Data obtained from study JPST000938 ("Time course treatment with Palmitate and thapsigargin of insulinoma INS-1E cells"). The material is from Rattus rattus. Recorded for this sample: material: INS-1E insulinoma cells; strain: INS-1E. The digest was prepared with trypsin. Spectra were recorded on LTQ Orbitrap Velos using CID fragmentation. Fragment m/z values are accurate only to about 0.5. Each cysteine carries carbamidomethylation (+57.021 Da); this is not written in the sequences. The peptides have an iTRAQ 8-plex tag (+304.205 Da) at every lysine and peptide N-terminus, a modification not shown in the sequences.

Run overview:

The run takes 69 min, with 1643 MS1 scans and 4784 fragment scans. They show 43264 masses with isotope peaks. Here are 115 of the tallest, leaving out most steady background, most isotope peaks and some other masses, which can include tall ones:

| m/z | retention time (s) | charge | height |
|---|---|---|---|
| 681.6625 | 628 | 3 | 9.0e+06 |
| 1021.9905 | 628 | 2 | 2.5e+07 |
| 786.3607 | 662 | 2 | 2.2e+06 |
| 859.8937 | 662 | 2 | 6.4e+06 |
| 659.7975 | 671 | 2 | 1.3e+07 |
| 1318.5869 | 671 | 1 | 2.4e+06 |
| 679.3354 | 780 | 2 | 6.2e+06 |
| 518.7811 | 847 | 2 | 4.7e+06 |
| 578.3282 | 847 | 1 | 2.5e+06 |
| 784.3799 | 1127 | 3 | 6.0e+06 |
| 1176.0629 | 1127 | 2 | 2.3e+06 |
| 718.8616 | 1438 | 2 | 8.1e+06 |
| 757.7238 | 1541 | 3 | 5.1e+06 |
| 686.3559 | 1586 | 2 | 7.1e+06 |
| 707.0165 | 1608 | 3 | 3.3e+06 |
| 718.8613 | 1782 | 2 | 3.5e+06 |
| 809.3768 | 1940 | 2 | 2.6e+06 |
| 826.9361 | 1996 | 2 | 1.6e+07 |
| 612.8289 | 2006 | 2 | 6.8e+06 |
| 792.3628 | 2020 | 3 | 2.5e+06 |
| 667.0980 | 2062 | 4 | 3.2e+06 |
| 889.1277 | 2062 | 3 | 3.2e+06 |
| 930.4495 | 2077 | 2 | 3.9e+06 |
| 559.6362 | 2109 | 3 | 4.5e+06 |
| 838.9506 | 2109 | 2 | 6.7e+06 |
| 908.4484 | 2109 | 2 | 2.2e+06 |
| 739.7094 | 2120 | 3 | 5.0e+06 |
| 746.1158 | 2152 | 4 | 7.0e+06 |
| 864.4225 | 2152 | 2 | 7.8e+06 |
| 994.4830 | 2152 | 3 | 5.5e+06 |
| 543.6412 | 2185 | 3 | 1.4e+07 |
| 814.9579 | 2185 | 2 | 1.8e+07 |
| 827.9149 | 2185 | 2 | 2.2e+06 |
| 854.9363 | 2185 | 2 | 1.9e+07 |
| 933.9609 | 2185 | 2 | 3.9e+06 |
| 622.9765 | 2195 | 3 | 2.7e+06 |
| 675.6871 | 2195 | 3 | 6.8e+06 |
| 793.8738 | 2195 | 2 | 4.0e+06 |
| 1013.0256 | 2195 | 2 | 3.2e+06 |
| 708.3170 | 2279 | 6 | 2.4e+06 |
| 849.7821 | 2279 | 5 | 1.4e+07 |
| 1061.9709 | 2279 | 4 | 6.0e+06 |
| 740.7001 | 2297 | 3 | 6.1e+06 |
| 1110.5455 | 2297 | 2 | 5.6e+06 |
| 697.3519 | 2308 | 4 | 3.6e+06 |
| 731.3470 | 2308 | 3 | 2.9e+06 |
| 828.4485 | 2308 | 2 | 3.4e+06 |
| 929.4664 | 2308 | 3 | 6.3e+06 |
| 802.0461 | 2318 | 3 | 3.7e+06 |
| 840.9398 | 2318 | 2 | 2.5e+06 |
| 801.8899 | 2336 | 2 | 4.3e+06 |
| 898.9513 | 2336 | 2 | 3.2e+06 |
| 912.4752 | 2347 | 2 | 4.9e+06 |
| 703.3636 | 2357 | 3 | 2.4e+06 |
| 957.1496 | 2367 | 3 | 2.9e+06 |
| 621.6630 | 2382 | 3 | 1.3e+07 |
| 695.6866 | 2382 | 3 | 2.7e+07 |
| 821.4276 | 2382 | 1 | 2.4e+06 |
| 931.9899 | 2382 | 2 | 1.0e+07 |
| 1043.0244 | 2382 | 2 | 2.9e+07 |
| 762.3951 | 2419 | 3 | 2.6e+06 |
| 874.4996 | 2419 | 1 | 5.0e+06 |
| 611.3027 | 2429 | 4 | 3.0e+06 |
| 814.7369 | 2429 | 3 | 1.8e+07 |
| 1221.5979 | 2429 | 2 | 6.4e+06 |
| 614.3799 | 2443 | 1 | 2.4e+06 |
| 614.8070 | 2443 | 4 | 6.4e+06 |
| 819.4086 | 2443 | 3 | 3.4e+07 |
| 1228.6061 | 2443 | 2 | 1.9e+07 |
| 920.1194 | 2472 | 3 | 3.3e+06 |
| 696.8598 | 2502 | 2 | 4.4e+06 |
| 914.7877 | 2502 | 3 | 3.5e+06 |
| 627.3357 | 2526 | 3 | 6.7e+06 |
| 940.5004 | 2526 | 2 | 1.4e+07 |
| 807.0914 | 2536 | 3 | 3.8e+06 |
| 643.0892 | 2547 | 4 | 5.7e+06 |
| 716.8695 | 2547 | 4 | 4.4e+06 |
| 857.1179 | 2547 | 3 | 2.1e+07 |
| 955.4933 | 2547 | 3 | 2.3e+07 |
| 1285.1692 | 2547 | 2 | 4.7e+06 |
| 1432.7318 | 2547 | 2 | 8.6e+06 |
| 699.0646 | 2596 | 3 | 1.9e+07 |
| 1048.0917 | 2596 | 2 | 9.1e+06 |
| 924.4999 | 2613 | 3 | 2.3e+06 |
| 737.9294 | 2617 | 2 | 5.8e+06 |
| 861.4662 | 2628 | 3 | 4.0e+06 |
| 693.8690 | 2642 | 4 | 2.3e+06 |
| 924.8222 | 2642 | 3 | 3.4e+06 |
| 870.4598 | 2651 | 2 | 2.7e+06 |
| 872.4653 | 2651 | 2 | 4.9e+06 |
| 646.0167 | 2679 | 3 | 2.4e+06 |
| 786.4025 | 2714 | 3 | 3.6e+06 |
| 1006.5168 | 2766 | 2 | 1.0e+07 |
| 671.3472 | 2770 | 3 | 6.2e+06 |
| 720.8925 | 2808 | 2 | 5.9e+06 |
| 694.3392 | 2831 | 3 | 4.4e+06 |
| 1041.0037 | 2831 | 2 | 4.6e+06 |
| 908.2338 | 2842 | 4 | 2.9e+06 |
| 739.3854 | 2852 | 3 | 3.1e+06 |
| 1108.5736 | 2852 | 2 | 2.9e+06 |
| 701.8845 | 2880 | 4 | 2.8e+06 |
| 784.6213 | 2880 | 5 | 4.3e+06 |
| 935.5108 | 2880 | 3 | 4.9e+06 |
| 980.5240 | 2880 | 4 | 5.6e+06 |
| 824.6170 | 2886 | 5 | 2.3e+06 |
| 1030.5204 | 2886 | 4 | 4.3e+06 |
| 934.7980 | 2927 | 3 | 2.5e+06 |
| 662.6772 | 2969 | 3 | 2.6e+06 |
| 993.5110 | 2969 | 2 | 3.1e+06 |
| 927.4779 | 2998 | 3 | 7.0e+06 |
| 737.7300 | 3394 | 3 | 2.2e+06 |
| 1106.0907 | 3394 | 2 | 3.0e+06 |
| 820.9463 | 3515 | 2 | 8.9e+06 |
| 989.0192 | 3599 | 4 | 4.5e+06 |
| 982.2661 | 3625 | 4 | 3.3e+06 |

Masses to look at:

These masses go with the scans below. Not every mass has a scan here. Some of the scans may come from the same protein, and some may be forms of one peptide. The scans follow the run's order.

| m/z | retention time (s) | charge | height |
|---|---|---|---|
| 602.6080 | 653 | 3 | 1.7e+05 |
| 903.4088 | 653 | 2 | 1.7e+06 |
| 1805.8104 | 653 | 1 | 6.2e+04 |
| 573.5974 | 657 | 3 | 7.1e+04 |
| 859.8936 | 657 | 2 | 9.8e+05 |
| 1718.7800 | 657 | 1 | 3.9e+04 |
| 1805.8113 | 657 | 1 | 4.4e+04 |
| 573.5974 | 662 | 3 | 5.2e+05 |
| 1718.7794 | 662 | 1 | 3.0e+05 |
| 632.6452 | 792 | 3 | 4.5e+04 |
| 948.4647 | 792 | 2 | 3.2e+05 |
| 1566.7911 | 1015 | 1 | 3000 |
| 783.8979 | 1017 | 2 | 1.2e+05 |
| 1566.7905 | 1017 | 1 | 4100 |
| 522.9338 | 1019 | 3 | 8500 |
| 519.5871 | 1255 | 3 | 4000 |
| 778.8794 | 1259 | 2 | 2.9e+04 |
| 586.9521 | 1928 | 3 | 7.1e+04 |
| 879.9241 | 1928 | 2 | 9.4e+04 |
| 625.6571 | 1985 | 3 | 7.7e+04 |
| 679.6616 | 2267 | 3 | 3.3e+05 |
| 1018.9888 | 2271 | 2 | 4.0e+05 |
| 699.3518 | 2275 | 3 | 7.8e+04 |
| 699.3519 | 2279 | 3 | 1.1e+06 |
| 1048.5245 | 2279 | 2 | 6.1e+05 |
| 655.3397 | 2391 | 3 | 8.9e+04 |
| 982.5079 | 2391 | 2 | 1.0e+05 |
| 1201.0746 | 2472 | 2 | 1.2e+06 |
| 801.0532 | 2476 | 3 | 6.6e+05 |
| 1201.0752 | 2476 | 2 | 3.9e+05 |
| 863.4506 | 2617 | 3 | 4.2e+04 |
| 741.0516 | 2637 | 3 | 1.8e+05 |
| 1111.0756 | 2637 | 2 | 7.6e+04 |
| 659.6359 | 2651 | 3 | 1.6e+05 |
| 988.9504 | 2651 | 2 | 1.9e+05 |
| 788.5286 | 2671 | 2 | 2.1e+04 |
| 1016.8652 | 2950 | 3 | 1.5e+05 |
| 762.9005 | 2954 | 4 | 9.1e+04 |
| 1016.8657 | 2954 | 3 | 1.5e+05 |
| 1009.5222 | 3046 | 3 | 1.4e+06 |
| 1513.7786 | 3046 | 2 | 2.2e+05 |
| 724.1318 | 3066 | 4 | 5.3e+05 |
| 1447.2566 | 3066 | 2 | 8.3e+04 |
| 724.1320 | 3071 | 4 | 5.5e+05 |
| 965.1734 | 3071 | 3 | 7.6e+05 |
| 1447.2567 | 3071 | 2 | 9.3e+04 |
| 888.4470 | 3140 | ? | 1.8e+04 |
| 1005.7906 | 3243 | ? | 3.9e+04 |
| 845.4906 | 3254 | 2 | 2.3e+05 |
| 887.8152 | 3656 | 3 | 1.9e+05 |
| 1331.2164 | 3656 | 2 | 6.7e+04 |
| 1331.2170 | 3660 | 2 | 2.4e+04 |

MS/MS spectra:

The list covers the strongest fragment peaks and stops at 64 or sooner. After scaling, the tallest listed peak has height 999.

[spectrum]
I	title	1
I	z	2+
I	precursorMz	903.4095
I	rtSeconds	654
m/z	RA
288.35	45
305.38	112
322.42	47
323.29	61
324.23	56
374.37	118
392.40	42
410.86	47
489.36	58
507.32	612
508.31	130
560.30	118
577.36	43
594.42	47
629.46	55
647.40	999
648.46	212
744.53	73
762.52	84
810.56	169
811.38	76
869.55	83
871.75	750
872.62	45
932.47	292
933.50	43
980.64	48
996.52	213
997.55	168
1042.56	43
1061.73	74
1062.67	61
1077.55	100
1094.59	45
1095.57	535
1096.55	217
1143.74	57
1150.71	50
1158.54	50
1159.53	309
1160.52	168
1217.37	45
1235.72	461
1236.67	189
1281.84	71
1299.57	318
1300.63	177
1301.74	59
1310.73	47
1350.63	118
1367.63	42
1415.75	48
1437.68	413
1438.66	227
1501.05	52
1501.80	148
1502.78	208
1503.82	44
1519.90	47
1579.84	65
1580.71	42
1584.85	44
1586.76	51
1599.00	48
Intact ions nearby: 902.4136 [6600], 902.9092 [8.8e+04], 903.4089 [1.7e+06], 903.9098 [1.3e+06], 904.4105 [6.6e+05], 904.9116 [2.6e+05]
First choice: SDSSESM(+15.99)DSGAGSIR - 0.99
Fragment ions: 647.40: y7; 507.32: b2; 1299.57: y13; 1159.53: b8; 996.52: y10; 648.46: y7+i; 1300.63: y13+i; 810.56: b5; 1160.52: b8+i; 997.55: y10+i; 508.31: b2+i; 560.30: y6; 762.52: y8; 869.55: a6; 811.38: b5+i; 744.53: y8-H2O; 489.36: b2-H2O; 629.46: y7-H2O; 594.42: b3; 288.35: y2; 577.36: b3-NH3; 392.40: b1

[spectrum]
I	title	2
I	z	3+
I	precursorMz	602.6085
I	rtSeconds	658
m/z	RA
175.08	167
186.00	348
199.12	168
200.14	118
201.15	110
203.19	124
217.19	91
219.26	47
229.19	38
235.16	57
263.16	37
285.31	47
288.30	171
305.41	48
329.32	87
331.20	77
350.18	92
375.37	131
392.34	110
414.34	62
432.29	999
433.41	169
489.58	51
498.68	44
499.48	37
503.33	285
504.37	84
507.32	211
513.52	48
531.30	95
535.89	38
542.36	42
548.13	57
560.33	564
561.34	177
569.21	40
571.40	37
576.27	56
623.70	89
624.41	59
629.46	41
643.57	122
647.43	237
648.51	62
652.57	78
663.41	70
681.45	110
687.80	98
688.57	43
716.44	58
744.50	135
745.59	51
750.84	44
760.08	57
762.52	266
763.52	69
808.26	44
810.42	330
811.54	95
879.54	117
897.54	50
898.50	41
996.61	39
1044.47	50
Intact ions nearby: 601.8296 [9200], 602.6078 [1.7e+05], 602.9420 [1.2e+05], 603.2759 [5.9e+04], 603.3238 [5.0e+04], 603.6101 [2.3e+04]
The same neutral mass as scan 1, at another charge and at about the same time. The peaks in common include that scan's b1, b2, b5, y2, y6, y7, y8 and y10.
First choice: SDSSESM(+15.99)DSGAGSIR - 0.99
Fragment ions: 432.29: y4; 560.33: y6; 810.42: b5; 503.33: y5; 762.52: y8; 647.43: y7; 507.32: b2; 561.34: y6+i; 288.30: y2; 433.41: y4+i; 175.08: y1; 375.37: y3; 643.57: b10-H2O(2+); 879.54: b6-H2O; 681.45: b4; 392.34: b1; 687.80: b11(2+); 811.54: b5+i; 623.70: b9(2+); 504.37: y5+i; 652.57: b10(2+); 663.41: b4-H2O; 763.52: y8+i; 648.51: y7+i; 414.34: y4-H2O; 716.44: b12(2+); 760.08: b13(2+); 576.27: b3-H2O; 1044.47: b7; 897.54: b6; 750.84: b13-H2O(2+); 542.36: y6-H2O; 996.61: y10; 571.40: b8-H2O(2+)

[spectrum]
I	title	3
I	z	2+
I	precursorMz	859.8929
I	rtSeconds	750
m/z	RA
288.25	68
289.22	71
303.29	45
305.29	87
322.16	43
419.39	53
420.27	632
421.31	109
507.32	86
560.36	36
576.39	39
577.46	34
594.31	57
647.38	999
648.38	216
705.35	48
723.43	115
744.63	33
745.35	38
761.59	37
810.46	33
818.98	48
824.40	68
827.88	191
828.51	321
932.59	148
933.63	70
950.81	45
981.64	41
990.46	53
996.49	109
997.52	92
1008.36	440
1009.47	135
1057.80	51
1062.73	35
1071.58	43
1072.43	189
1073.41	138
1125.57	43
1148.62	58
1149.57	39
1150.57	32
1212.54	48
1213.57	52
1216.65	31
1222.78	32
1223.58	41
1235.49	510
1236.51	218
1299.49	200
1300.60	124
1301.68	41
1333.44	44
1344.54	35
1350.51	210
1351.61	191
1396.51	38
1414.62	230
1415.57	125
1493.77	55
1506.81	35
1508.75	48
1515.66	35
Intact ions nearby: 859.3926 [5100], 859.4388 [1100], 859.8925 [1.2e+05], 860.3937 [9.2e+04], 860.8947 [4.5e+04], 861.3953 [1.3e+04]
Relative to scan 2, the neutral mass is about 87.03 Da lighter. The peaks in common include that scan's y2, y6, y7 and y10. Shifted by that mass: that scan's b2 to 420.27 (b1 here), b4 to 594.31 (b3 here), b5 to 723.43 (b4 here), b6 to 810.46 (b5 here).
First choice: DSSESM(+15.99)DSGAGSIR - 0.99
Fragment ions: 647.38: y7; 420.27: b1; 1414.62: b12-NH3; 648.38: y7+i; 1299.49: y13; 1072.43: b7; 1073.41: b7+i; 1415.57: b12-NH3+i; 1300.60: y13+i; 723.43: b4; 421.31: b1+i; 996.49: y10; 507.32: b2; 288.25: y2; 594.31: b3; 1212.54: y12; 705.35: b4-H2O; 1125.57: y11; 576.39: b3-H2O; 745.35: y8-NH3; 560.36: y6; 1344.54: b11; 810.46: b5; 1216.65: b9

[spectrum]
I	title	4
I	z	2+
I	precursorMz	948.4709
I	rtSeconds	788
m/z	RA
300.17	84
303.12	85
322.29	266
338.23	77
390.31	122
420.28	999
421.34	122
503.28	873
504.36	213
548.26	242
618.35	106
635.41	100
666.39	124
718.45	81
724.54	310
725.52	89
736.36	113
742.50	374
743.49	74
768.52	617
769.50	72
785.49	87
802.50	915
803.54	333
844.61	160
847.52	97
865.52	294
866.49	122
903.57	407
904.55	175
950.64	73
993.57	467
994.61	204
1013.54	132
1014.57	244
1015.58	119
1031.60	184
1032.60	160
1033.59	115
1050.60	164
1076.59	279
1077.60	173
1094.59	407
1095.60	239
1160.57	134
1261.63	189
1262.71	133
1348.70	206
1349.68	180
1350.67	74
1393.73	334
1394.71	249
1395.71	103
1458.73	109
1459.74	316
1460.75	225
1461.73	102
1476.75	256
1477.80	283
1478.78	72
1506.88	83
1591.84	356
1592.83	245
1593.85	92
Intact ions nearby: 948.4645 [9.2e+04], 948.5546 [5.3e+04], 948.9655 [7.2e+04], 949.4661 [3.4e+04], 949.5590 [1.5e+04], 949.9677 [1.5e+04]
First choice: DQSTEQTPSDLSQR - 0.90
Fragment ions: 420.28: b1; 802.50: y7; 503.28: y4; 993.57: b6; 903.57: y8; 1094.59: b7; 1393.73: b10; 803.54: y7+i; 1459.74: y13-NH3; 865.52: b5; 1477.80: y13+i; 1076.59: b7-H2O; 1476.75: y13; 1394.71: b10+i; 1014.57: y9-NH3; 548.26: b2; 1095.60: b7+i; 1460.75: y13-NH3+i; 504.36: y4+i; 1348.70: y12; 994.61: b6+i; 1261.63: y11; 1031.60: y9; 1349.68: y12+i; 904.55: y8+i; 1160.57: y10; 1262.71: y11+i; 1013.54: y9-H2O; 390.31: y3; 866.49: b5+i; 421.34: b1+i; 1015.58: y9-NH3+i; 736.36: b4; 1458.73: y13-H2O; 618.35: y5 or b3-NH3; 635.41: b3; 847.52: b5-H2O; 1593.85: b12; 785.49: y7-NH3; 303.12: y2; 1506.88: b11; 718.45: b4-H2O

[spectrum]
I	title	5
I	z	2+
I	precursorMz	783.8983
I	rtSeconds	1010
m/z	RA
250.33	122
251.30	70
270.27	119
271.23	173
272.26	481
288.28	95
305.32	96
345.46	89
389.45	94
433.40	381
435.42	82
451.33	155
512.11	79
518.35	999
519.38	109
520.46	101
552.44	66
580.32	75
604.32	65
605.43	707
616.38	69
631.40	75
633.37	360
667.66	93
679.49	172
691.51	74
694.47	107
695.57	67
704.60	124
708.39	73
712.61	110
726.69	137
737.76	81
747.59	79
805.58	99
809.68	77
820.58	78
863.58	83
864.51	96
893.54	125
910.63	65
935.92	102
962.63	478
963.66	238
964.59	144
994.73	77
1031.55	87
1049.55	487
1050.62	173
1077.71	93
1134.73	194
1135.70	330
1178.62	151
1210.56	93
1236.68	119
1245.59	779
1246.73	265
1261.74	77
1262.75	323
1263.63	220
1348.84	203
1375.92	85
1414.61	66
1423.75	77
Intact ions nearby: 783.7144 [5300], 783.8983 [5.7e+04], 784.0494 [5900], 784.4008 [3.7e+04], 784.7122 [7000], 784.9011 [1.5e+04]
First choice: QGDVTEDETIR - 0.99
Fragment ions: 518.35: y4; 605.43: b3; 1049.55: b7; 962.63: y8; 433.40: b1; 633.37: y5; 1262.75: b9-NH3; 963.66: y8+i; 1263.63: b9-NH3+i; 1134.73: y10; 271.23: y2-NH3; 1050.62: b7+i; 1178.62: b8; 704.60: b4; 270.27: y2-H2O; 519.38: y4+i; 805.58: b5; 288.28: y2; 389.45: y3; 1077.71: y9; 1031.55: b7-H2O; 863.58: y7; 1261.74: b9-H2O; 616.38: y5-NH3

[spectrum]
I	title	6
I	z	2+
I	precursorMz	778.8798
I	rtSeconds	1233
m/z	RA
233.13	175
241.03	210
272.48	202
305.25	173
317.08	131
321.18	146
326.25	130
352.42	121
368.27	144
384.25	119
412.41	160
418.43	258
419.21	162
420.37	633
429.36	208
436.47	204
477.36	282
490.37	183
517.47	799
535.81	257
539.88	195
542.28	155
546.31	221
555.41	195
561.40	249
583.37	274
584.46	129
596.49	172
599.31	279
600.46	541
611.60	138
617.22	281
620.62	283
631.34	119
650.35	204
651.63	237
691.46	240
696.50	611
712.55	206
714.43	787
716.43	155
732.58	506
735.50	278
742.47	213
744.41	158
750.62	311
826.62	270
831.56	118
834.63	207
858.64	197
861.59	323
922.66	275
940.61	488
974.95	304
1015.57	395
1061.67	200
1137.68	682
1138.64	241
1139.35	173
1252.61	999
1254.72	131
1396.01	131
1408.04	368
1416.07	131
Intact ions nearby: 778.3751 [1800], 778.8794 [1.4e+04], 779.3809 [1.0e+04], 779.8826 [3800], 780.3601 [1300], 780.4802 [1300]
First choice: DYLEDQQEGR - 0.98
Fragment ions: 1137.68: y9; 420.37: b1; 696.50: b3; 732.58: y6; 940.61: b5; 861.59: y7; 617.22: y5; 922.66: b5-H2O; 583.37: b2; 1138.64: y9+i; 555.41: a2; 584.46: b2+i

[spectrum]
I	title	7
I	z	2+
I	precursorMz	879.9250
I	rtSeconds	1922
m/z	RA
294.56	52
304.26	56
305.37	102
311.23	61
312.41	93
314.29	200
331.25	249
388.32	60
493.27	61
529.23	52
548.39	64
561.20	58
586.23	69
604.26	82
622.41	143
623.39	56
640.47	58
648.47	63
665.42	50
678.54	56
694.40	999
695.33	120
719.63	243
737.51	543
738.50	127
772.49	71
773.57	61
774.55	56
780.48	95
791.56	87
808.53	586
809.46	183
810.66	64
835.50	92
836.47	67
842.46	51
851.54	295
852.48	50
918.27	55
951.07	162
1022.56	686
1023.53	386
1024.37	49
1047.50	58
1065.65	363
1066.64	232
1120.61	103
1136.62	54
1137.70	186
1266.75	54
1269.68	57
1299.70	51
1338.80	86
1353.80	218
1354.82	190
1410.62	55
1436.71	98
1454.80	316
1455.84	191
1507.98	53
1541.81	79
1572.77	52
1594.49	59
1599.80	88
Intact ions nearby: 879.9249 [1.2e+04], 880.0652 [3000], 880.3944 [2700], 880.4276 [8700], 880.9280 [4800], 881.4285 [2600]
First choice: TSEDAAADYAEGVR - 0.98
Fragment ions: 694.40: y6; 1022.56: y10; 808.53: b5; 737.51: b4; 1023.53: y10+i; 1065.65: b8; 851.54: a6; 331.25: y3; 719.63: b4-H2O; 1066.64: b8+i; 1353.80: y13; 314.29: y3-NH3; 1354.82: y13+i; 1137.70: y11; 622.41: b3; 738.50: b4+i; 695.33: y6+i; 1120.61: y11-NH3; 780.48: a5; 791.56: y7-H2O or b5-NH3; 604.26: b3-H2O; 493.27: b2; 1047.50: b8-H2O; 623.39: b3+i; 1410.62: b11-H2O; 1266.75: y12; 1299.70: b10

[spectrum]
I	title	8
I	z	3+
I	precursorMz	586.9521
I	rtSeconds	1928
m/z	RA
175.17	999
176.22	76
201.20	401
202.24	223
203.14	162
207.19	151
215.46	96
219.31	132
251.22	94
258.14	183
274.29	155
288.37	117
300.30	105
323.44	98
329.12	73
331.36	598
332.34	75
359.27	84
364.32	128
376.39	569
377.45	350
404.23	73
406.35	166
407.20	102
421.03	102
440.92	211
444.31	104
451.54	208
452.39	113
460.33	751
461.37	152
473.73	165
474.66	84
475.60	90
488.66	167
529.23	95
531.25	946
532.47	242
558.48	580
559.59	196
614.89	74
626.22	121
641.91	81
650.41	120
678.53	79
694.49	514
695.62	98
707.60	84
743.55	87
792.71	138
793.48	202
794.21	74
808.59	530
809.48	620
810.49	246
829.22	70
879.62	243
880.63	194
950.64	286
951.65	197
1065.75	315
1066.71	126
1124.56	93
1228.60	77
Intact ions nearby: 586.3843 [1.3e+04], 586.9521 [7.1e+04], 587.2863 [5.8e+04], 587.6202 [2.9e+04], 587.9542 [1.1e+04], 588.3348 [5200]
The same neutral mass as scan 7, in a different charge state and at about the same time. Recurring here: scan 7's b5, b8, y3 and y6.
First choice: TSEDAAADYAEGVR - 0.99
Fragment ions: 175.17: y1; 531.25: y5; 460.33: y4; 809.48: y7; 331.36: y3; 808.59: b5; 694.49: y6; 1065.75: b8; 950.64: b7; 810.49: y7+i; 879.62: b6; 440.92: y8(2+); 406.35: b1; 274.29: y2; 461.37: y4+i; 1066.71: b8+i; 650.41: b10(2+); 695.62: y6+i; 743.55: b12(2+); 1228.60: b9; 614.89: b9(2+)

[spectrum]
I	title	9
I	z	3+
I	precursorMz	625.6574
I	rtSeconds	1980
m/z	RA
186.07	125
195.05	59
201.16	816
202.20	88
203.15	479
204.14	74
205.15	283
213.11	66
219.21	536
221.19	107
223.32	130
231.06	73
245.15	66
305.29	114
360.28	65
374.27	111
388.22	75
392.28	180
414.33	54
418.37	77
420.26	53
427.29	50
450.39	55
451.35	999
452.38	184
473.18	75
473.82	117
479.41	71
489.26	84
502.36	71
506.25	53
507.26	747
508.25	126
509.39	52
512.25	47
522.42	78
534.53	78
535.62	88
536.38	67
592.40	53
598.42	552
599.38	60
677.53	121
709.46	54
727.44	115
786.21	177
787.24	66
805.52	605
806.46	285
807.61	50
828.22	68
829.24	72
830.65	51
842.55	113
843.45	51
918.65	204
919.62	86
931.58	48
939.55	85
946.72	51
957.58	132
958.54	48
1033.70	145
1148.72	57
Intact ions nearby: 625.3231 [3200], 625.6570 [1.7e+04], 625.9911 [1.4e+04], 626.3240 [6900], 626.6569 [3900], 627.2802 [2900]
First choice: SDLGQLDDEM(+15.99)K - 0.99
Fragment ions: 451.35: y1; 507.26: b2; 805.52: b5; 598.42: y2; 806.46: b5+i; 918.65: b6; 452.38: y1+i; 392.28: b1; 1033.70: b7; 957.58: y5; 508.25: b2+i; 677.53: b4; 727.44: y3; 842.55: y4; 535.62: y6(2+); 919.62: b6+i; 939.55: y5-H2O; 489.26: b2-H2O; 599.38: y2+i; 1148.72: b8; 709.46: y3-H2O; 592.40: a3; 843.45: y4+i; 958.54: y5+i

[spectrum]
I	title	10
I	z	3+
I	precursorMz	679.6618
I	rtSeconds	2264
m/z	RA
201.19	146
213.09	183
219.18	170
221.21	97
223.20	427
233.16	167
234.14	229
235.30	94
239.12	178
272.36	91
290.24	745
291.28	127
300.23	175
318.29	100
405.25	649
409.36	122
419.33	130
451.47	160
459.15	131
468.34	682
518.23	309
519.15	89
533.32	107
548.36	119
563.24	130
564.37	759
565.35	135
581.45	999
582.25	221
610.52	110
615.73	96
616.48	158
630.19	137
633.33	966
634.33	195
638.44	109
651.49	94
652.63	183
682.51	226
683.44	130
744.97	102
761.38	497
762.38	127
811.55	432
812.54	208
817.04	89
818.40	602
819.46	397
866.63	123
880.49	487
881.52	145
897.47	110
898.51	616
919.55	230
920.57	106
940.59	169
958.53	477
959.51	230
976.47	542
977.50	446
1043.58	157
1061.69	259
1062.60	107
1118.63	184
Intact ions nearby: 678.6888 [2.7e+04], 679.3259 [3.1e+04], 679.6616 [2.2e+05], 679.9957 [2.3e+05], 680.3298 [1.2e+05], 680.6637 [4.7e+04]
First choice: YLTESYGTGQDIDDR - 0.99
Fragment ions: 581.45: b2; 633.33: y5; 290.24: y2; 468.34: b1; 405.25: y3; 898.51: b5; 818.40: y7; 976.47: y9; 761.38: y6; 880.49: b5-H2O; 811.55: b4; 819.46: y7+i; 518.23: y4; 1061.69: b6; 919.55: y8; 682.51: b3; 582.25: b2+i; 812.54: b4+i; 634.33: y5+i; 1118.63: b7; 1043.58: b6-H2O; 881.52: b5-H2O+i; 683.44: b3+i; 762.38: y6+i; 610.52: b8(2+); 1062.60: b6+i; 920.57: y8+i; 519.15: y4+i; 817.04: b12(2+)

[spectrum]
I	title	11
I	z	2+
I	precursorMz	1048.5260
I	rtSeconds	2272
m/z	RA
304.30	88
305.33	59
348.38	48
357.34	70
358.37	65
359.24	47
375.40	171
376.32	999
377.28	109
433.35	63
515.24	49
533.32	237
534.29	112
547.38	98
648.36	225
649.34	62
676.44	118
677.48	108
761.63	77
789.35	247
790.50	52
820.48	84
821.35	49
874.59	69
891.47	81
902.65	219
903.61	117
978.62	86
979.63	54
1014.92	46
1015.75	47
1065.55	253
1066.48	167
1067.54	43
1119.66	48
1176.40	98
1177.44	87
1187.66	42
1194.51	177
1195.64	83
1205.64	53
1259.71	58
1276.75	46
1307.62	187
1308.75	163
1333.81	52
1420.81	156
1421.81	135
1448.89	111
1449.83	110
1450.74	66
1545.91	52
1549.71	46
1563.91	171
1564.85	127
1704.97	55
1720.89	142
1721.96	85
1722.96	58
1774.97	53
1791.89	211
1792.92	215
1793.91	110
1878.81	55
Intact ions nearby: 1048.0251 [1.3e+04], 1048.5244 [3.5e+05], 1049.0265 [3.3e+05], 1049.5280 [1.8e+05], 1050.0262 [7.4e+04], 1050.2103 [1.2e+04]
First choice: AGNELLESSAGDDASSLR - 0.99
Fragment ions: 376.32: b1; 1065.55: y11; 789.35: b5; 533.32: y5; 648.36: y6; 902.65: b6; 1792.92: b16-NH3+i; 1791.89: b16-NH3; 1307.62: y13; 1194.51: y12; 375.40: y3; 1563.91: b13; 1066.48: y11+i; 1308.75: y13+i; 1420.81: y14; 1720.89: y17; 1421.81: y14+i; 1564.85: b13+i; 676.44: b4; 903.61: b6+i; 534.29: y5+i; 1448.89: b12; 1449.83: b12+i; 377.28: b1+i; 547.38: b3; 978.62: y10; 820.48: y8; 1195.64: y12+i; 891.47: y9; 761.63: a5; 357.34: y3-H2O; 433.35: b2; 649.34: y6+i; 1259.71: b10-NH3; 1704.97: b15-NH3; 979.63: y10+i; 1205.64: b9; 1333.81: b11; 790.50: b5+i; 1545.91: b13-H2O; 821.35: y8+i; 515.24: y5-H2O; 348.38: a1; 1549.71: y15; 1276.75: b10; 1187.66: b9-H2O

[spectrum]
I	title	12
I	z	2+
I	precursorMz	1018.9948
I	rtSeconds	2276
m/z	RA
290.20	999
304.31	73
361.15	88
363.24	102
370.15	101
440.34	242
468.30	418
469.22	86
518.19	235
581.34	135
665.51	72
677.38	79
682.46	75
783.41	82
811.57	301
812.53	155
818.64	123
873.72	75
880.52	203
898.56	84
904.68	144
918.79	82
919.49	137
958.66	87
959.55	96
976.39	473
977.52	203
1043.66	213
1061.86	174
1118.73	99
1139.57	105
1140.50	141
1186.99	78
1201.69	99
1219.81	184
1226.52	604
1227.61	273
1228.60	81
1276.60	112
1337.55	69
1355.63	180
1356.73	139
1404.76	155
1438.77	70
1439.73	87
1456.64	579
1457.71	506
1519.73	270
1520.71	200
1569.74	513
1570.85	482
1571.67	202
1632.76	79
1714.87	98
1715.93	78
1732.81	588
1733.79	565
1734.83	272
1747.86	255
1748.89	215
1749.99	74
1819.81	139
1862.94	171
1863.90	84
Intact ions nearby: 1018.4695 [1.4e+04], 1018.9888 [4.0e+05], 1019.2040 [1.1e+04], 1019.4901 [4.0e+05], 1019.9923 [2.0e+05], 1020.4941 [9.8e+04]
The same neutral mass as scan 10, in a different charge state and at about the same time. The peaks in common include that scan's b3, b4, b5, b7, y2, y4, y8 and y9.
First choice: YLTESYGTGQDIDDR - 0.90
Fragment ions: 290.20: y2; 1226.52: y11; 1456.64: y13; 1569.74: y14; 1457.71: y13+i; 1570.85: y14+i; 976.39: y9; 468.30: b1; 811.57: b4; 1227.61: y11+i; 1519.73: b11; 1747.86: b13; 440.34: a1; 518.19: y4; 1748.89: b13+i; 1043.66: b6-H2O; 977.52: y9+i; 880.52: b5-H2O; 1520.71: b11+i; 1355.63: y12; 1862.94: b14; 812.53: b4+i; 1404.76: b10; 1356.73: y12+i; 919.49: y8; 581.34: b2; 1276.60: b9; 1139.57: y10; 1118.73: b7; 1201.69: b8-H2O; 469.22: b1+i; 898.56: b5; 1863.90: b14+i; 783.41: a4; 1632.76: b12; 682.46: b3; 665.51: b3-NH3; 1438.77: y13-H2O; 1337.55: y12-H2O

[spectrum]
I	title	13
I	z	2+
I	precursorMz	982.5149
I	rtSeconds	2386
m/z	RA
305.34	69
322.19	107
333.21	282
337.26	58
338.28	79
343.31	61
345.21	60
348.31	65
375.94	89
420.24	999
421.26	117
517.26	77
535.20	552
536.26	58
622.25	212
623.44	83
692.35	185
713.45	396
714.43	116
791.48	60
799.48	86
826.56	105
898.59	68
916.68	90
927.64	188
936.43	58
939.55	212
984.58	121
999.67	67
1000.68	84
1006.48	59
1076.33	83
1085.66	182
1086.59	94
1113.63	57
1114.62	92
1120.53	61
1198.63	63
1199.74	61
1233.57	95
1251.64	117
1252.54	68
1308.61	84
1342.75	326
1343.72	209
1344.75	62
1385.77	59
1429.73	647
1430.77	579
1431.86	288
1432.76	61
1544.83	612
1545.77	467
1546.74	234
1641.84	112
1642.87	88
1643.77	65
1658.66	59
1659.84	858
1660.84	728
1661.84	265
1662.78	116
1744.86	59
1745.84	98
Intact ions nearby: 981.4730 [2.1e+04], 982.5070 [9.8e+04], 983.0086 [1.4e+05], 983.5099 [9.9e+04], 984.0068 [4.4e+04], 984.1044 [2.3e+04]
First choice: N(+0.98)DSPCGTTIGPILASR - 0.90
Fragment ions: 420.24: b1; 1429.73: y14; 1544.83: y15; 1430.77: y14+i; 535.20: b2; 1545.77: y15+i; 713.45: y7; 1342.75: y13; 333.21: y3; 622.25: b3; 1343.72: y13+i; 927.64: y9; 1085.66: y11; 1251.64: b9; 421.26: b1+i; 714.43: y7+i; 826.56: y8; 1233.57: b9-H2O; 1086.59: y11+i; 1308.61: b10; 623.44: b3+i; 517.26: b2-H2O; 1252.54: b9+i; 1120.53: b8-H2O; 536.26: b2+i; 936.43: b6

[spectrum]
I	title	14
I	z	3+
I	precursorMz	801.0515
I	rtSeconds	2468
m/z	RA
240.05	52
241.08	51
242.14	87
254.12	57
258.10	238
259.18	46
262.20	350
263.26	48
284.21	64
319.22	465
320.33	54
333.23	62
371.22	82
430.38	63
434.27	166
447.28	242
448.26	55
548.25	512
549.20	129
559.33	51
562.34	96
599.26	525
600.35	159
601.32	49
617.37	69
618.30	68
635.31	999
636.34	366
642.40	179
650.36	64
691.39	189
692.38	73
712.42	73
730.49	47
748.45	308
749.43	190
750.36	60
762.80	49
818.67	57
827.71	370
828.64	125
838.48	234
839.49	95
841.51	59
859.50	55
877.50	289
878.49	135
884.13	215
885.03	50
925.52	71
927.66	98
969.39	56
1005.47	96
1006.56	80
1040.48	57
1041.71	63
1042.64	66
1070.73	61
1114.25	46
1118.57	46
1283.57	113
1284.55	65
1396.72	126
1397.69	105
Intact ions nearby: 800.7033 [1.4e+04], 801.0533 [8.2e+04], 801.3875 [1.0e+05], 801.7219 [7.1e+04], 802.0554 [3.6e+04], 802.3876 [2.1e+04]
First choice: EQEFSDNELQELSTQGSR - 0.99
Fragment ions: 635.31: y6; 548.25: y5; 319.22: y3; 827.71: b11(2+); 636.34: y6+i; 262.20: y2; 748.45: y7; 877.50: y8; 447.28: y4; 838.48: b4; 884.13: b12(2+); 749.43: y7+i; 691.39: b3; 642.40: b8(2+); 434.27: b1; 878.49: y8+i; 549.20: y5+i; 1396.72: b9; 1283.57: b8; 1397.69: b9+i; 927.66: b13(2+); 562.34: b2; 1005.47: y9; 839.49: b4+i; 692.38: b3+i; 925.52: b5; 617.37: y6-H2O; 1284.55: b8+i; 1070.73: b16(2+); 1040.48: b6; 859.50: y8-H2O; 448.26: y4+i; 1118.57: y10; 1114.25: b17(2+)

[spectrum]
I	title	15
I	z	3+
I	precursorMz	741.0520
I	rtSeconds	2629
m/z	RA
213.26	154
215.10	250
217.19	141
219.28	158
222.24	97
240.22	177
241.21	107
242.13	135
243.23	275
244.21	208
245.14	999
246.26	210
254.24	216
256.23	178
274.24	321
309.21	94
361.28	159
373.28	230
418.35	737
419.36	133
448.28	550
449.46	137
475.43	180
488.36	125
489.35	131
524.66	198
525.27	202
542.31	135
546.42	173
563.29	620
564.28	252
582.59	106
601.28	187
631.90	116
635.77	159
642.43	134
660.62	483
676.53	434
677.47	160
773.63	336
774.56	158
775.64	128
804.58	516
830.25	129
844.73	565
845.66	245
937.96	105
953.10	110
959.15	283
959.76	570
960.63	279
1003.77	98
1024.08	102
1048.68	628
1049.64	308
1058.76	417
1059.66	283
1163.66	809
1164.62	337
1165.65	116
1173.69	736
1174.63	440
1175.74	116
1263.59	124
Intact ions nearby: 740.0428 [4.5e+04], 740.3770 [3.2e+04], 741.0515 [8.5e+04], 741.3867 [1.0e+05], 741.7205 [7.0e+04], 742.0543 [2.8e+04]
First choice: IGANLADVDPM(+15.99)QLDSSVR - 0.99
Fragment ions: 1163.66: y10; 418.35: b1; 1173.69: b9; 1048.68: y9; 563.29: y5; 959.76: b7; 844.73: b6; 448.28: y4; 804.58: y7; 660.62: b4; 1174.63: b9+i; 676.53: y6; 1058.76: b8; 1164.62: y10+i; 773.63: b5 or b12(2+); 274.24: y2; 1049.64: y9+i; 1059.66: b8+i; 960.63: b7+i; 564.28: y5+i; 845.66: b6+i; 475.43: b2; 256.23: y2-H2O; 546.42: b3 or y5-NH3; 677.47: y6+i; 361.28: y3; 449.46: y4+i; 642.43: b4-H2O; 419.36: b1+i; 830.25: b13(2+); 631.90: y11(2+); 582.59: y10(2+); 1024.08: b17(2+)

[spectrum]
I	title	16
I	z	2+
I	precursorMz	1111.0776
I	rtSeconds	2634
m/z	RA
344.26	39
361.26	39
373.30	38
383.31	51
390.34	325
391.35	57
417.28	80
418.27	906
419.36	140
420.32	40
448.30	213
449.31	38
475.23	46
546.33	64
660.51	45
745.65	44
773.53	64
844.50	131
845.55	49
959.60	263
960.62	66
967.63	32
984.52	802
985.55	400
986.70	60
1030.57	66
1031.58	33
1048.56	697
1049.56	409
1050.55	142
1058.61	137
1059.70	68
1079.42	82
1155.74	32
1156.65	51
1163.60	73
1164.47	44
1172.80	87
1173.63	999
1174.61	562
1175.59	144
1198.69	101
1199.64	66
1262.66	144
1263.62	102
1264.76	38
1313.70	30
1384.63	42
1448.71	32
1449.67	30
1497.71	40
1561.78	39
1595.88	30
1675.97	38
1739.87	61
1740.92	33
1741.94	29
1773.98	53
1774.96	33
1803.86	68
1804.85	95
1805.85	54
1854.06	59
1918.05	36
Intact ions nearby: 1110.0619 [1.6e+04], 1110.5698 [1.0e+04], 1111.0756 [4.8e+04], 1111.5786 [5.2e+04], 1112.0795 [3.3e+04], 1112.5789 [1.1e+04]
Same neutral mass as scan 15, at another charge and at about the same time. The peaks in common include scan 15's b6, b7, b8, b9, y3, y4, y9 and y10.
First choice: IGANLADVDPM(+15.99)QLDSSVR - 0.99
Fragment ions: 1173.63: b9; 418.27: b1; 1048.56: y9; 1174.61: b9+i; 1049.56: y9+i; 390.34: a1; 959.60: b7; 448.30: y4; 1262.66: y11; 419.36: b1+i; 1058.61: b8; 844.50: b6; 1263.62: y11+i; 1163.60: y10; 1803.86: y17; 1059.70: b8+i; 960.62: b7+i; 546.33: b3; 773.53: b5; 1773.98: b14; 1156.65: b9-NH3; 845.55: b6+i; 475.23: b2; 660.51: b4; 1164.47: y10+i; 745.65: a5; 1561.78: y14; 361.26: y3; 344.26: y3-NH3; 449.31: y4+i; 1675.97: y15; 1774.96: b14+i; 1448.71: y13; 1155.74: b9-H2O; 1449.67: y13+i

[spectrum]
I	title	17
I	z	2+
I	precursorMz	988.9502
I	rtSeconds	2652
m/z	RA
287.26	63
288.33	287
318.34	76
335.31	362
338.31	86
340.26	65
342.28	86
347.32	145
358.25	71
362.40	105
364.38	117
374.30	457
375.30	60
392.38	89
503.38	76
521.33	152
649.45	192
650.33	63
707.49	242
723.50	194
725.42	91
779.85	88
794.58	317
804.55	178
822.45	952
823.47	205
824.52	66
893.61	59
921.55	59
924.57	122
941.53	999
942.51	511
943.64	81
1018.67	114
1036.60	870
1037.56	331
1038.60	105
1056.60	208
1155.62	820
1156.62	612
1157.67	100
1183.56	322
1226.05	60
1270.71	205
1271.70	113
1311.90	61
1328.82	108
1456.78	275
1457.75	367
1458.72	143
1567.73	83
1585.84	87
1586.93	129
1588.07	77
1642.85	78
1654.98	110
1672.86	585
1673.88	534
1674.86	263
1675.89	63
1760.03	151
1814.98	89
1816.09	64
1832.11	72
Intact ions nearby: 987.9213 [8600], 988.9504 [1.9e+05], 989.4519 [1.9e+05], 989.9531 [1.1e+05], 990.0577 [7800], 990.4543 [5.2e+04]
First choice: SEGEDVDFAGW(+31.99)LCR - 0.90
Fragment ions: 941.53: y7; 822.45: b5; 1036.60: b7; 1155.62: y9; 1156.62: y9+i; 942.51: y7+i; 335.31: y2; 1037.56: b7+i; 1183.56: b8; 794.58: y6; 1456.78: y12; 707.49: b4; 1056.60: y8; 1270.71: y10; 823.47: b5+i; 723.50: y5; 649.45: y4-NH3; 804.55: b5-H2O; 521.33: b2; 924.57: y7-NH3; 364.38: a1; 1018.67: b7-H2O; 1271.70: y10+i; 392.38: b1; 1585.84: y13; 1567.73: y13-H2O; 1642.85: b12; 318.34: y2-NH3; 503.38: b2-H2O; 650.33: y4-NH3+i; 1311.90: b10; 893.61: a6; 921.55: b6

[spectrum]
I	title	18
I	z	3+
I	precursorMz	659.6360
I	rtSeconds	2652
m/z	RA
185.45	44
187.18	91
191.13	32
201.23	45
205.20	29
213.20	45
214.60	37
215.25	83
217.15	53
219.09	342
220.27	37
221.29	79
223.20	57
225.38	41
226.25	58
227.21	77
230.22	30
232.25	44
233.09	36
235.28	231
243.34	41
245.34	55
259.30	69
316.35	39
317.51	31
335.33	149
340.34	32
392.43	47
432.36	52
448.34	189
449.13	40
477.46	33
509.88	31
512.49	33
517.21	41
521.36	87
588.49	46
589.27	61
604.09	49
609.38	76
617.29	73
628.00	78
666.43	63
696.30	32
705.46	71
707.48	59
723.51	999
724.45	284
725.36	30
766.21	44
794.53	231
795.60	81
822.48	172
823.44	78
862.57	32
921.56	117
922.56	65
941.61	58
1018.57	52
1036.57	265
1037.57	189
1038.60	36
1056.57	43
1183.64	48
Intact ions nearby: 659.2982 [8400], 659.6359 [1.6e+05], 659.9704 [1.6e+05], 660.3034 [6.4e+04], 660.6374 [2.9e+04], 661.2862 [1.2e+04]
Same neutral mass as scan 17, in a different charge state and at about the same time. Shared peaks include scan 17's b5, b6, b7, b8, y2, y5, y7 and y8.
First choice: SEGEDVDFAGW(+31.99)LCR - 0.90
Fragment ions: 723.51: y5; 724.45: y5+i; 1036.57: b7; 794.53: y6 or a5; 1037.57: b7+i; 448.34: y3; 822.48: b5; 335.33: y2; 921.56: b6; 521.36: b2; 823.44: b5+i; 705.46: y5-H2O; 922.56: b6+i; 666.43: y4; 707.48: b4; 941.61: y7; 1018.57: b7-H2O; 1183.64: b8; 392.43: b1; 1056.57: y8; 509.88: b7-H2O(2+)

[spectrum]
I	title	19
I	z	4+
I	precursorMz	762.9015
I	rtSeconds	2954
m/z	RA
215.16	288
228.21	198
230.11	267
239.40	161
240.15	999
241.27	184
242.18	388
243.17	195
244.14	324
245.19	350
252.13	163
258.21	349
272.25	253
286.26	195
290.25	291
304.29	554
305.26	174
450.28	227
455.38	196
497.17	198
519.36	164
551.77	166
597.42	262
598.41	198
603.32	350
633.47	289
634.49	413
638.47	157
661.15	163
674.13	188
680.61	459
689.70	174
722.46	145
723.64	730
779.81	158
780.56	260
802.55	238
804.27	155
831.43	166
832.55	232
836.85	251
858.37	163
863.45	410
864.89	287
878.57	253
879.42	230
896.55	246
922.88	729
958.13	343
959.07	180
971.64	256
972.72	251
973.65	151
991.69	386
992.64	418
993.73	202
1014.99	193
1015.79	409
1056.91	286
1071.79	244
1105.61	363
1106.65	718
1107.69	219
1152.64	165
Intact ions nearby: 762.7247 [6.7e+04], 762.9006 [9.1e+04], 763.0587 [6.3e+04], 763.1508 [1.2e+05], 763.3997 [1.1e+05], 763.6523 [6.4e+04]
First choice: TLNDDENVDGLLVQLPLPEHIDER - 0.99
Fragment ions: 723.64: y12(2+); 922.88: y16(2+); 1106.65: b7; 304.29: y2; 992.64: b6; 863.45: b5; 1105.61: y9; 633.47: b3; 836.85: y14(2+); 802.55: b12(2+); 1107.69: b7+i; 993.73: b6+i; 286.26: y2-H2O; 674.13: y11(2+); 519.36: b2

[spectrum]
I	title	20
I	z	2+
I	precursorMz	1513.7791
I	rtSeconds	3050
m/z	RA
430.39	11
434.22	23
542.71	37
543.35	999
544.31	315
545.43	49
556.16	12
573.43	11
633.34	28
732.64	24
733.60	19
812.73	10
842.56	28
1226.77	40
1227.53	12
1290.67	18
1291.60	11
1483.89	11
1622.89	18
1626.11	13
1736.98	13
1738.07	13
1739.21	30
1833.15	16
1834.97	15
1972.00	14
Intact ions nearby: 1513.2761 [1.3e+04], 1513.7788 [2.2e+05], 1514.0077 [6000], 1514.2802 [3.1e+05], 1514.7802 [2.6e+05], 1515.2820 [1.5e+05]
First choice: EAQVPYALQTFAIGM(+15.99)EDSPDLLAAR - 0.90
Fragment ions: 543.35: y5; 544.31: y5+i; 842.56: y8; 633.34: b3; 732.64: b4; 434.22: b1; 1736.98: b13; 1738.07: b13+i; 430.39: y4

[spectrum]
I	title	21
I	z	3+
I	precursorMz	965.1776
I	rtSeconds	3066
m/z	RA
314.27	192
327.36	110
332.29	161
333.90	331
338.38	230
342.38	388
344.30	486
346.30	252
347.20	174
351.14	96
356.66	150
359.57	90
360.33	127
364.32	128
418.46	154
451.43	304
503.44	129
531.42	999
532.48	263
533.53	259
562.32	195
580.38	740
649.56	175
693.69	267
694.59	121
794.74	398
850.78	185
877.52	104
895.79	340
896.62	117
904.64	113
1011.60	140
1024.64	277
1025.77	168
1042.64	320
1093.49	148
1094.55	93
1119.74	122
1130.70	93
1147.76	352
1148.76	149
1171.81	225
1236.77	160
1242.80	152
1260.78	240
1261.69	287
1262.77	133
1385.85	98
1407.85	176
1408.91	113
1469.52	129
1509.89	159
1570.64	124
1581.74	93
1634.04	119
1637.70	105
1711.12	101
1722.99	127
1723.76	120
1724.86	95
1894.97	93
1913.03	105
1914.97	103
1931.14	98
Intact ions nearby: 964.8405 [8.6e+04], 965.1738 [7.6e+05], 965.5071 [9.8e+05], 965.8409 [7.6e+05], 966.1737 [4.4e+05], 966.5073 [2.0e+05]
First choice: LIPEM(+15.99)DQIFTDVEM(+15.99)TTLEK - 0.90
Fragment ions: 531.42: b2; 580.38: y2; 794.74: y4; 1147.76: b7; 895.79: y5; 1042.64: y6; 451.43: y1; 1024.64: y6-H2O; 693.69: y3 or y9(2+); 532.48: b2+i; 1260.78: b8; 1171.81: y7; 1407.85: b9; 1025.77: y6-H2O+i; 418.46: b1; 1242.80: b8-H2O; 1148.76: b7+i; 503.44: a2; 1722.99: b12; 1119.74: a7; 1634.04: y11; 896.62: y5+i; 904.64: b5; 1408.91: b9+i; 1385.85: y9; 1130.70: b7-NH3

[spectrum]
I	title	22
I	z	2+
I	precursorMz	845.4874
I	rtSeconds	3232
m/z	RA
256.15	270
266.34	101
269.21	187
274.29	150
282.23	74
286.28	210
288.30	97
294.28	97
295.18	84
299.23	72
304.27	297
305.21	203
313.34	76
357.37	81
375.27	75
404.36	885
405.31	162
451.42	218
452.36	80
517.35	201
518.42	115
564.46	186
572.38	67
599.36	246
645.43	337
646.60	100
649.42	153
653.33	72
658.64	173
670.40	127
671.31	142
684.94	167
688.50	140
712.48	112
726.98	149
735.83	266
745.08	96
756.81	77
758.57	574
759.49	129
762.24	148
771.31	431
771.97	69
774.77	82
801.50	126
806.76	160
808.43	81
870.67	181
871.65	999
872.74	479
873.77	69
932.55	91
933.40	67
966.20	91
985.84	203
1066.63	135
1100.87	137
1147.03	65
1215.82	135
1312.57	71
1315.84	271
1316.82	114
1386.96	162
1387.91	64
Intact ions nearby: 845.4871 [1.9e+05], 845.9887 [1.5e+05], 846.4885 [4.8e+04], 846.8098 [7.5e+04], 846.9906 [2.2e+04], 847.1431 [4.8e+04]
First choice: VLQLINDNTATAL - 0.99
Fragment ions: 871.65: b5; 404.36: b1; 758.57: b4; 872.74: b5+i; 645.43: b3; 304.27: y3; 1315.84: b9; 286.28: y3-H2O; 985.84: b6; 517.35: b2; 1386.96: b10; 405.31: b1+i; 1100.87: b7; 759.49: b4+i; 801.50: y8-H2O; 1316.82: b9+i; 646.60: b3+i; 932.55: y9; 357.37: y4-H2O; 375.27: y4; 572.38: y6-H2O; 933.40: y9+i; 1387.91: b10+i

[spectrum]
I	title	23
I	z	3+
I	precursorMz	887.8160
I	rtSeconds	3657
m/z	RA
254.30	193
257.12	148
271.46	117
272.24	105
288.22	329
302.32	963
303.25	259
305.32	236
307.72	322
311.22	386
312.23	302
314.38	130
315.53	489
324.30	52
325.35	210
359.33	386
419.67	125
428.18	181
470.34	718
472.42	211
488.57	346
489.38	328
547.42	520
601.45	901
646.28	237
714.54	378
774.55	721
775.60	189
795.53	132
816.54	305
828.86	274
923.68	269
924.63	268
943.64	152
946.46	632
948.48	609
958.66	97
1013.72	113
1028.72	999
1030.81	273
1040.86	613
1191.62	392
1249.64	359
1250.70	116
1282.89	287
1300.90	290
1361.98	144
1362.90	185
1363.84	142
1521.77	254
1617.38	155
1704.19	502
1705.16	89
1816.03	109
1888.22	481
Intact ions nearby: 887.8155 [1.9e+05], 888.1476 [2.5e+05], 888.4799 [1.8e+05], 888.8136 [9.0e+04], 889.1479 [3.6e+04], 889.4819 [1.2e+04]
First choice: LEQVSSDEGIGTLAENLLEALR - 0.99
Fragment ions: 1028.72: y9; 601.45: y5; 774.55: b4; 948.48: b6; 547.42: b2; 1888.22: y18; 359.33: y3; 714.54: y6; 1249.64: b9; 488.57: y4; 288.22: y2; 828.86: y7; 775.60: b4+i; 1362.90: b10; 1363.84: b10+i; 1250.70: b9+i; 1816.03: b15-H2O

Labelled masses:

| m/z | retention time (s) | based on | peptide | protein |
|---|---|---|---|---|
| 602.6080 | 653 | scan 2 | SDSSESM(+15.99)DSGAGSIR | Atp5if1 |
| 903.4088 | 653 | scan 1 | SDSSESM(+15.99)DSGAGSIR | Atp5if1 |
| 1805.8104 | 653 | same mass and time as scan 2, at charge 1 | SDSSESM(+15.99)DSGAGSIR | Atp5if1 |
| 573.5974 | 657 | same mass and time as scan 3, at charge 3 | DSSESM(+15.99)DSGAGSIR | Atp5if1 |
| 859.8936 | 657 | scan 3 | DSSESM(+15.99)DSGAGSIR | Atp5if1 |
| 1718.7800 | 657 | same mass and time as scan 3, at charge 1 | DSSESM(+15.99)DSGAGSIR | Atp5if1 |
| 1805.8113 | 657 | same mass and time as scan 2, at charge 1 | SDSSESM(+15.99)DSGAGSIR | Atp5if1 |
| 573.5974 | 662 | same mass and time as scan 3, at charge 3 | DSSESM(+15.99)DSGAGSIR | Atp5if1 |
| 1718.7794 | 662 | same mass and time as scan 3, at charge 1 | DSSESM(+15.99)DSGAGSIR | Atp5if1 |
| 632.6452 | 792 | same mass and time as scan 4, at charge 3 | DQSTEQTPSDLSQR | Vcpip1 |
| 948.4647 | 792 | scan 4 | DQSTEQTPSDLSQR | Vcpip1 |
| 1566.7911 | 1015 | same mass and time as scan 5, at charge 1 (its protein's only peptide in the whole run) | QGDVTEDETIR | Vps36 (rests on one peptide) |
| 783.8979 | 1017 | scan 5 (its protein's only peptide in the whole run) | QGDVTEDETIR | Vps36 (rests on one peptide) |
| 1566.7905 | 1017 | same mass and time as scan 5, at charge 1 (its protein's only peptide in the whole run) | QGDVTEDETIR | Vps36 (rests on one peptide) |
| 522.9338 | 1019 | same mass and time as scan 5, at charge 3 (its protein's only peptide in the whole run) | QGDVTEDETIR | Vps36 (rests on one peptide) |
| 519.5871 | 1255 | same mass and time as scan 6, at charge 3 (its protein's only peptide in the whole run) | DYLEDQQEGR | Fdft1 (rests on one peptide) |
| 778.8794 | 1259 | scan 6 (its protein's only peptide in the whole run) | DYLEDQQEGR | Fdft1 (rests on one peptide) |
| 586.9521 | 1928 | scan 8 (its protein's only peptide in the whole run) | TSEDAAADYAEGVR | Dhodh (rests on one peptide) |
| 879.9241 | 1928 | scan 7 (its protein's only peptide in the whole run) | TSEDAAADYAEGVR | Dhodh (rests on one peptide) |
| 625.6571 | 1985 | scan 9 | SDLGQLDDEM(+15.99)K | Macf1 |
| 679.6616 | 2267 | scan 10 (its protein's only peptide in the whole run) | YLTESYGTGQDIDDR | Myo6 (rests on one peptide) |
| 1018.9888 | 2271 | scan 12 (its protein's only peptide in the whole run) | YLTESYGTGQDIDDR | Myo6 (rests on one peptide) |
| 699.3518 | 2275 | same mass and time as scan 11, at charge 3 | AGNELLESSAGDDASSLR | Macf1 |
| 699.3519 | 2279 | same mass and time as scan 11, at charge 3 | AGNELLESSAGDDASSLR | Macf1 |
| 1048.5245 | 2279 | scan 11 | AGNELLESSAGDDASSLR | Macf1 |
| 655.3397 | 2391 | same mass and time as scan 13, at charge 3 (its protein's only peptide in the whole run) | N(+0.98)DSPCGTTIGPILASR | Dnpep (rests on one peptide) |
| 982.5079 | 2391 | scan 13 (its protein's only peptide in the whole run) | N(+0.98)DSPCGTTIGPILASR | Dnpep (rests on one peptide) |
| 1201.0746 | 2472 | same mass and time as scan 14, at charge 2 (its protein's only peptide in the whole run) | EQEFSDNELQELSTQGSR | Clu (rests on one peptide) |
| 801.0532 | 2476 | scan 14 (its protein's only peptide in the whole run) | EQEFSDNELQELSTQGSR | Clu (rests on one peptide) |
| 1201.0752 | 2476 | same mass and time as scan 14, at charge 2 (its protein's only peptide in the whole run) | EQEFSDNELQELSTQGSR | Clu (rests on one peptide) |
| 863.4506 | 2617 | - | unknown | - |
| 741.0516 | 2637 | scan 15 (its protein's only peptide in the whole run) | IGANLADVDPM(+15.99)QLDSSVR | Atad2 (rests on one peptide) |
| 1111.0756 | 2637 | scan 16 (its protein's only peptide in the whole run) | IGANLADVDPM(+15.99)QLDSSVR | Atad2 (rests on one peptide) |
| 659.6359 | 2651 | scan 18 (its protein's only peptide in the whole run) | SEGEDVDFAGW(+31.99)LCR | Map2k2 (rests on one peptide) |
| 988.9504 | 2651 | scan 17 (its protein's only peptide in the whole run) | SEGEDVDFAGW(+31.99)LCR | Map2k2 (rests on one peptide) |
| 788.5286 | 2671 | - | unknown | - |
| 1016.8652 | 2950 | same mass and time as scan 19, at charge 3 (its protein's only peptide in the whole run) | TLNDDENVDGLLVQLPLPEHIDER | Mthfd2 (rests on one peptide) |
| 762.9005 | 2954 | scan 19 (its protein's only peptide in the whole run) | TLNDDENVDGLLVQLPLPEHIDER | Mthfd2 (rests on one peptide) |
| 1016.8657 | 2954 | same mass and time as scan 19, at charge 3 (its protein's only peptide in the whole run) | TLNDDENVDGLLVQLPLPEHIDER | Mthfd2 (rests on one peptide) |
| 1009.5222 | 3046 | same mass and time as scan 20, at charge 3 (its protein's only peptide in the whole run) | EAQVPYALQTFAIGM(+15.99)EDSPDLLAAR | Asns (rests on one peptide) |
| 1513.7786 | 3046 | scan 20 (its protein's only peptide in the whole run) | EAQVPYALQTFAIGM(+15.99)EDSPDLLAAR | Asns (rests on one peptide) |
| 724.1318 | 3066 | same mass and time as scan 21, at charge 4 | LIPEM(+15.99)DQIFTDVEM(+15.99)TTLEK | Hyou1 |
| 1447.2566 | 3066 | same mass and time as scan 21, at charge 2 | LIPEM(+15.99)DQIFTDVEM(+15.99)TTLEK | Hyou1 |
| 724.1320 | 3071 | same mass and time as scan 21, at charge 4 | LIPEM(+15.99)DQIFTDVEM(+15.99)TTLEK | Hyou1 |
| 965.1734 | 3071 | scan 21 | LIPEM(+15.99)DQIFTDVEM(+15.99)TTLEK | Hyou1 |
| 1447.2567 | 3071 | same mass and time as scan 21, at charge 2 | LIPEM(+15.99)DQIFTDVEM(+15.99)TTLEK | Hyou1 |
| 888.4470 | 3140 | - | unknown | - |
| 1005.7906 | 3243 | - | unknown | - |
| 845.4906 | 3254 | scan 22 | VLQLINDNTATAL | Hyou1 |
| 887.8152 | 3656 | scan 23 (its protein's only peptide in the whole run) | LEQVSSDEGIGTLAENLLEALR | Ubr4 (rests on one peptide) |
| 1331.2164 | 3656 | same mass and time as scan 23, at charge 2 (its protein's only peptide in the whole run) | LEQVSSDEGIGTLAENLLEALR | Ubr4 (rests on one peptide) |
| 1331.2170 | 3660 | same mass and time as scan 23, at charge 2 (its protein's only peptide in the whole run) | LEQVSSDEGIGTLAENLLEALR | Ubr4 (rests on one peptide) |

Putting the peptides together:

- Scans 1, 2 and 3: 2 peptides of ATPase inhibitor, mitochondrial (Atp5if1, Q03344, Rattus norvegicus). These scans cover residues 27-41 of its 107 residues.
- Scans 9 and 11: 2 peptides of Microtubule-actin cross-linking factor 1 (Macf1, D3ZHV2, Rattus norvegicus). These scans cover residues 2669-2679 and 4328-4345 of its 5430 residues.
- Scans 21 and 22: 2 peptides of Hypoxia up-regulated protein 1 (Hyou1, Q63617, Rattus norvegicus). These scans cover residues 199-211 and 841-859 of its 999 residues.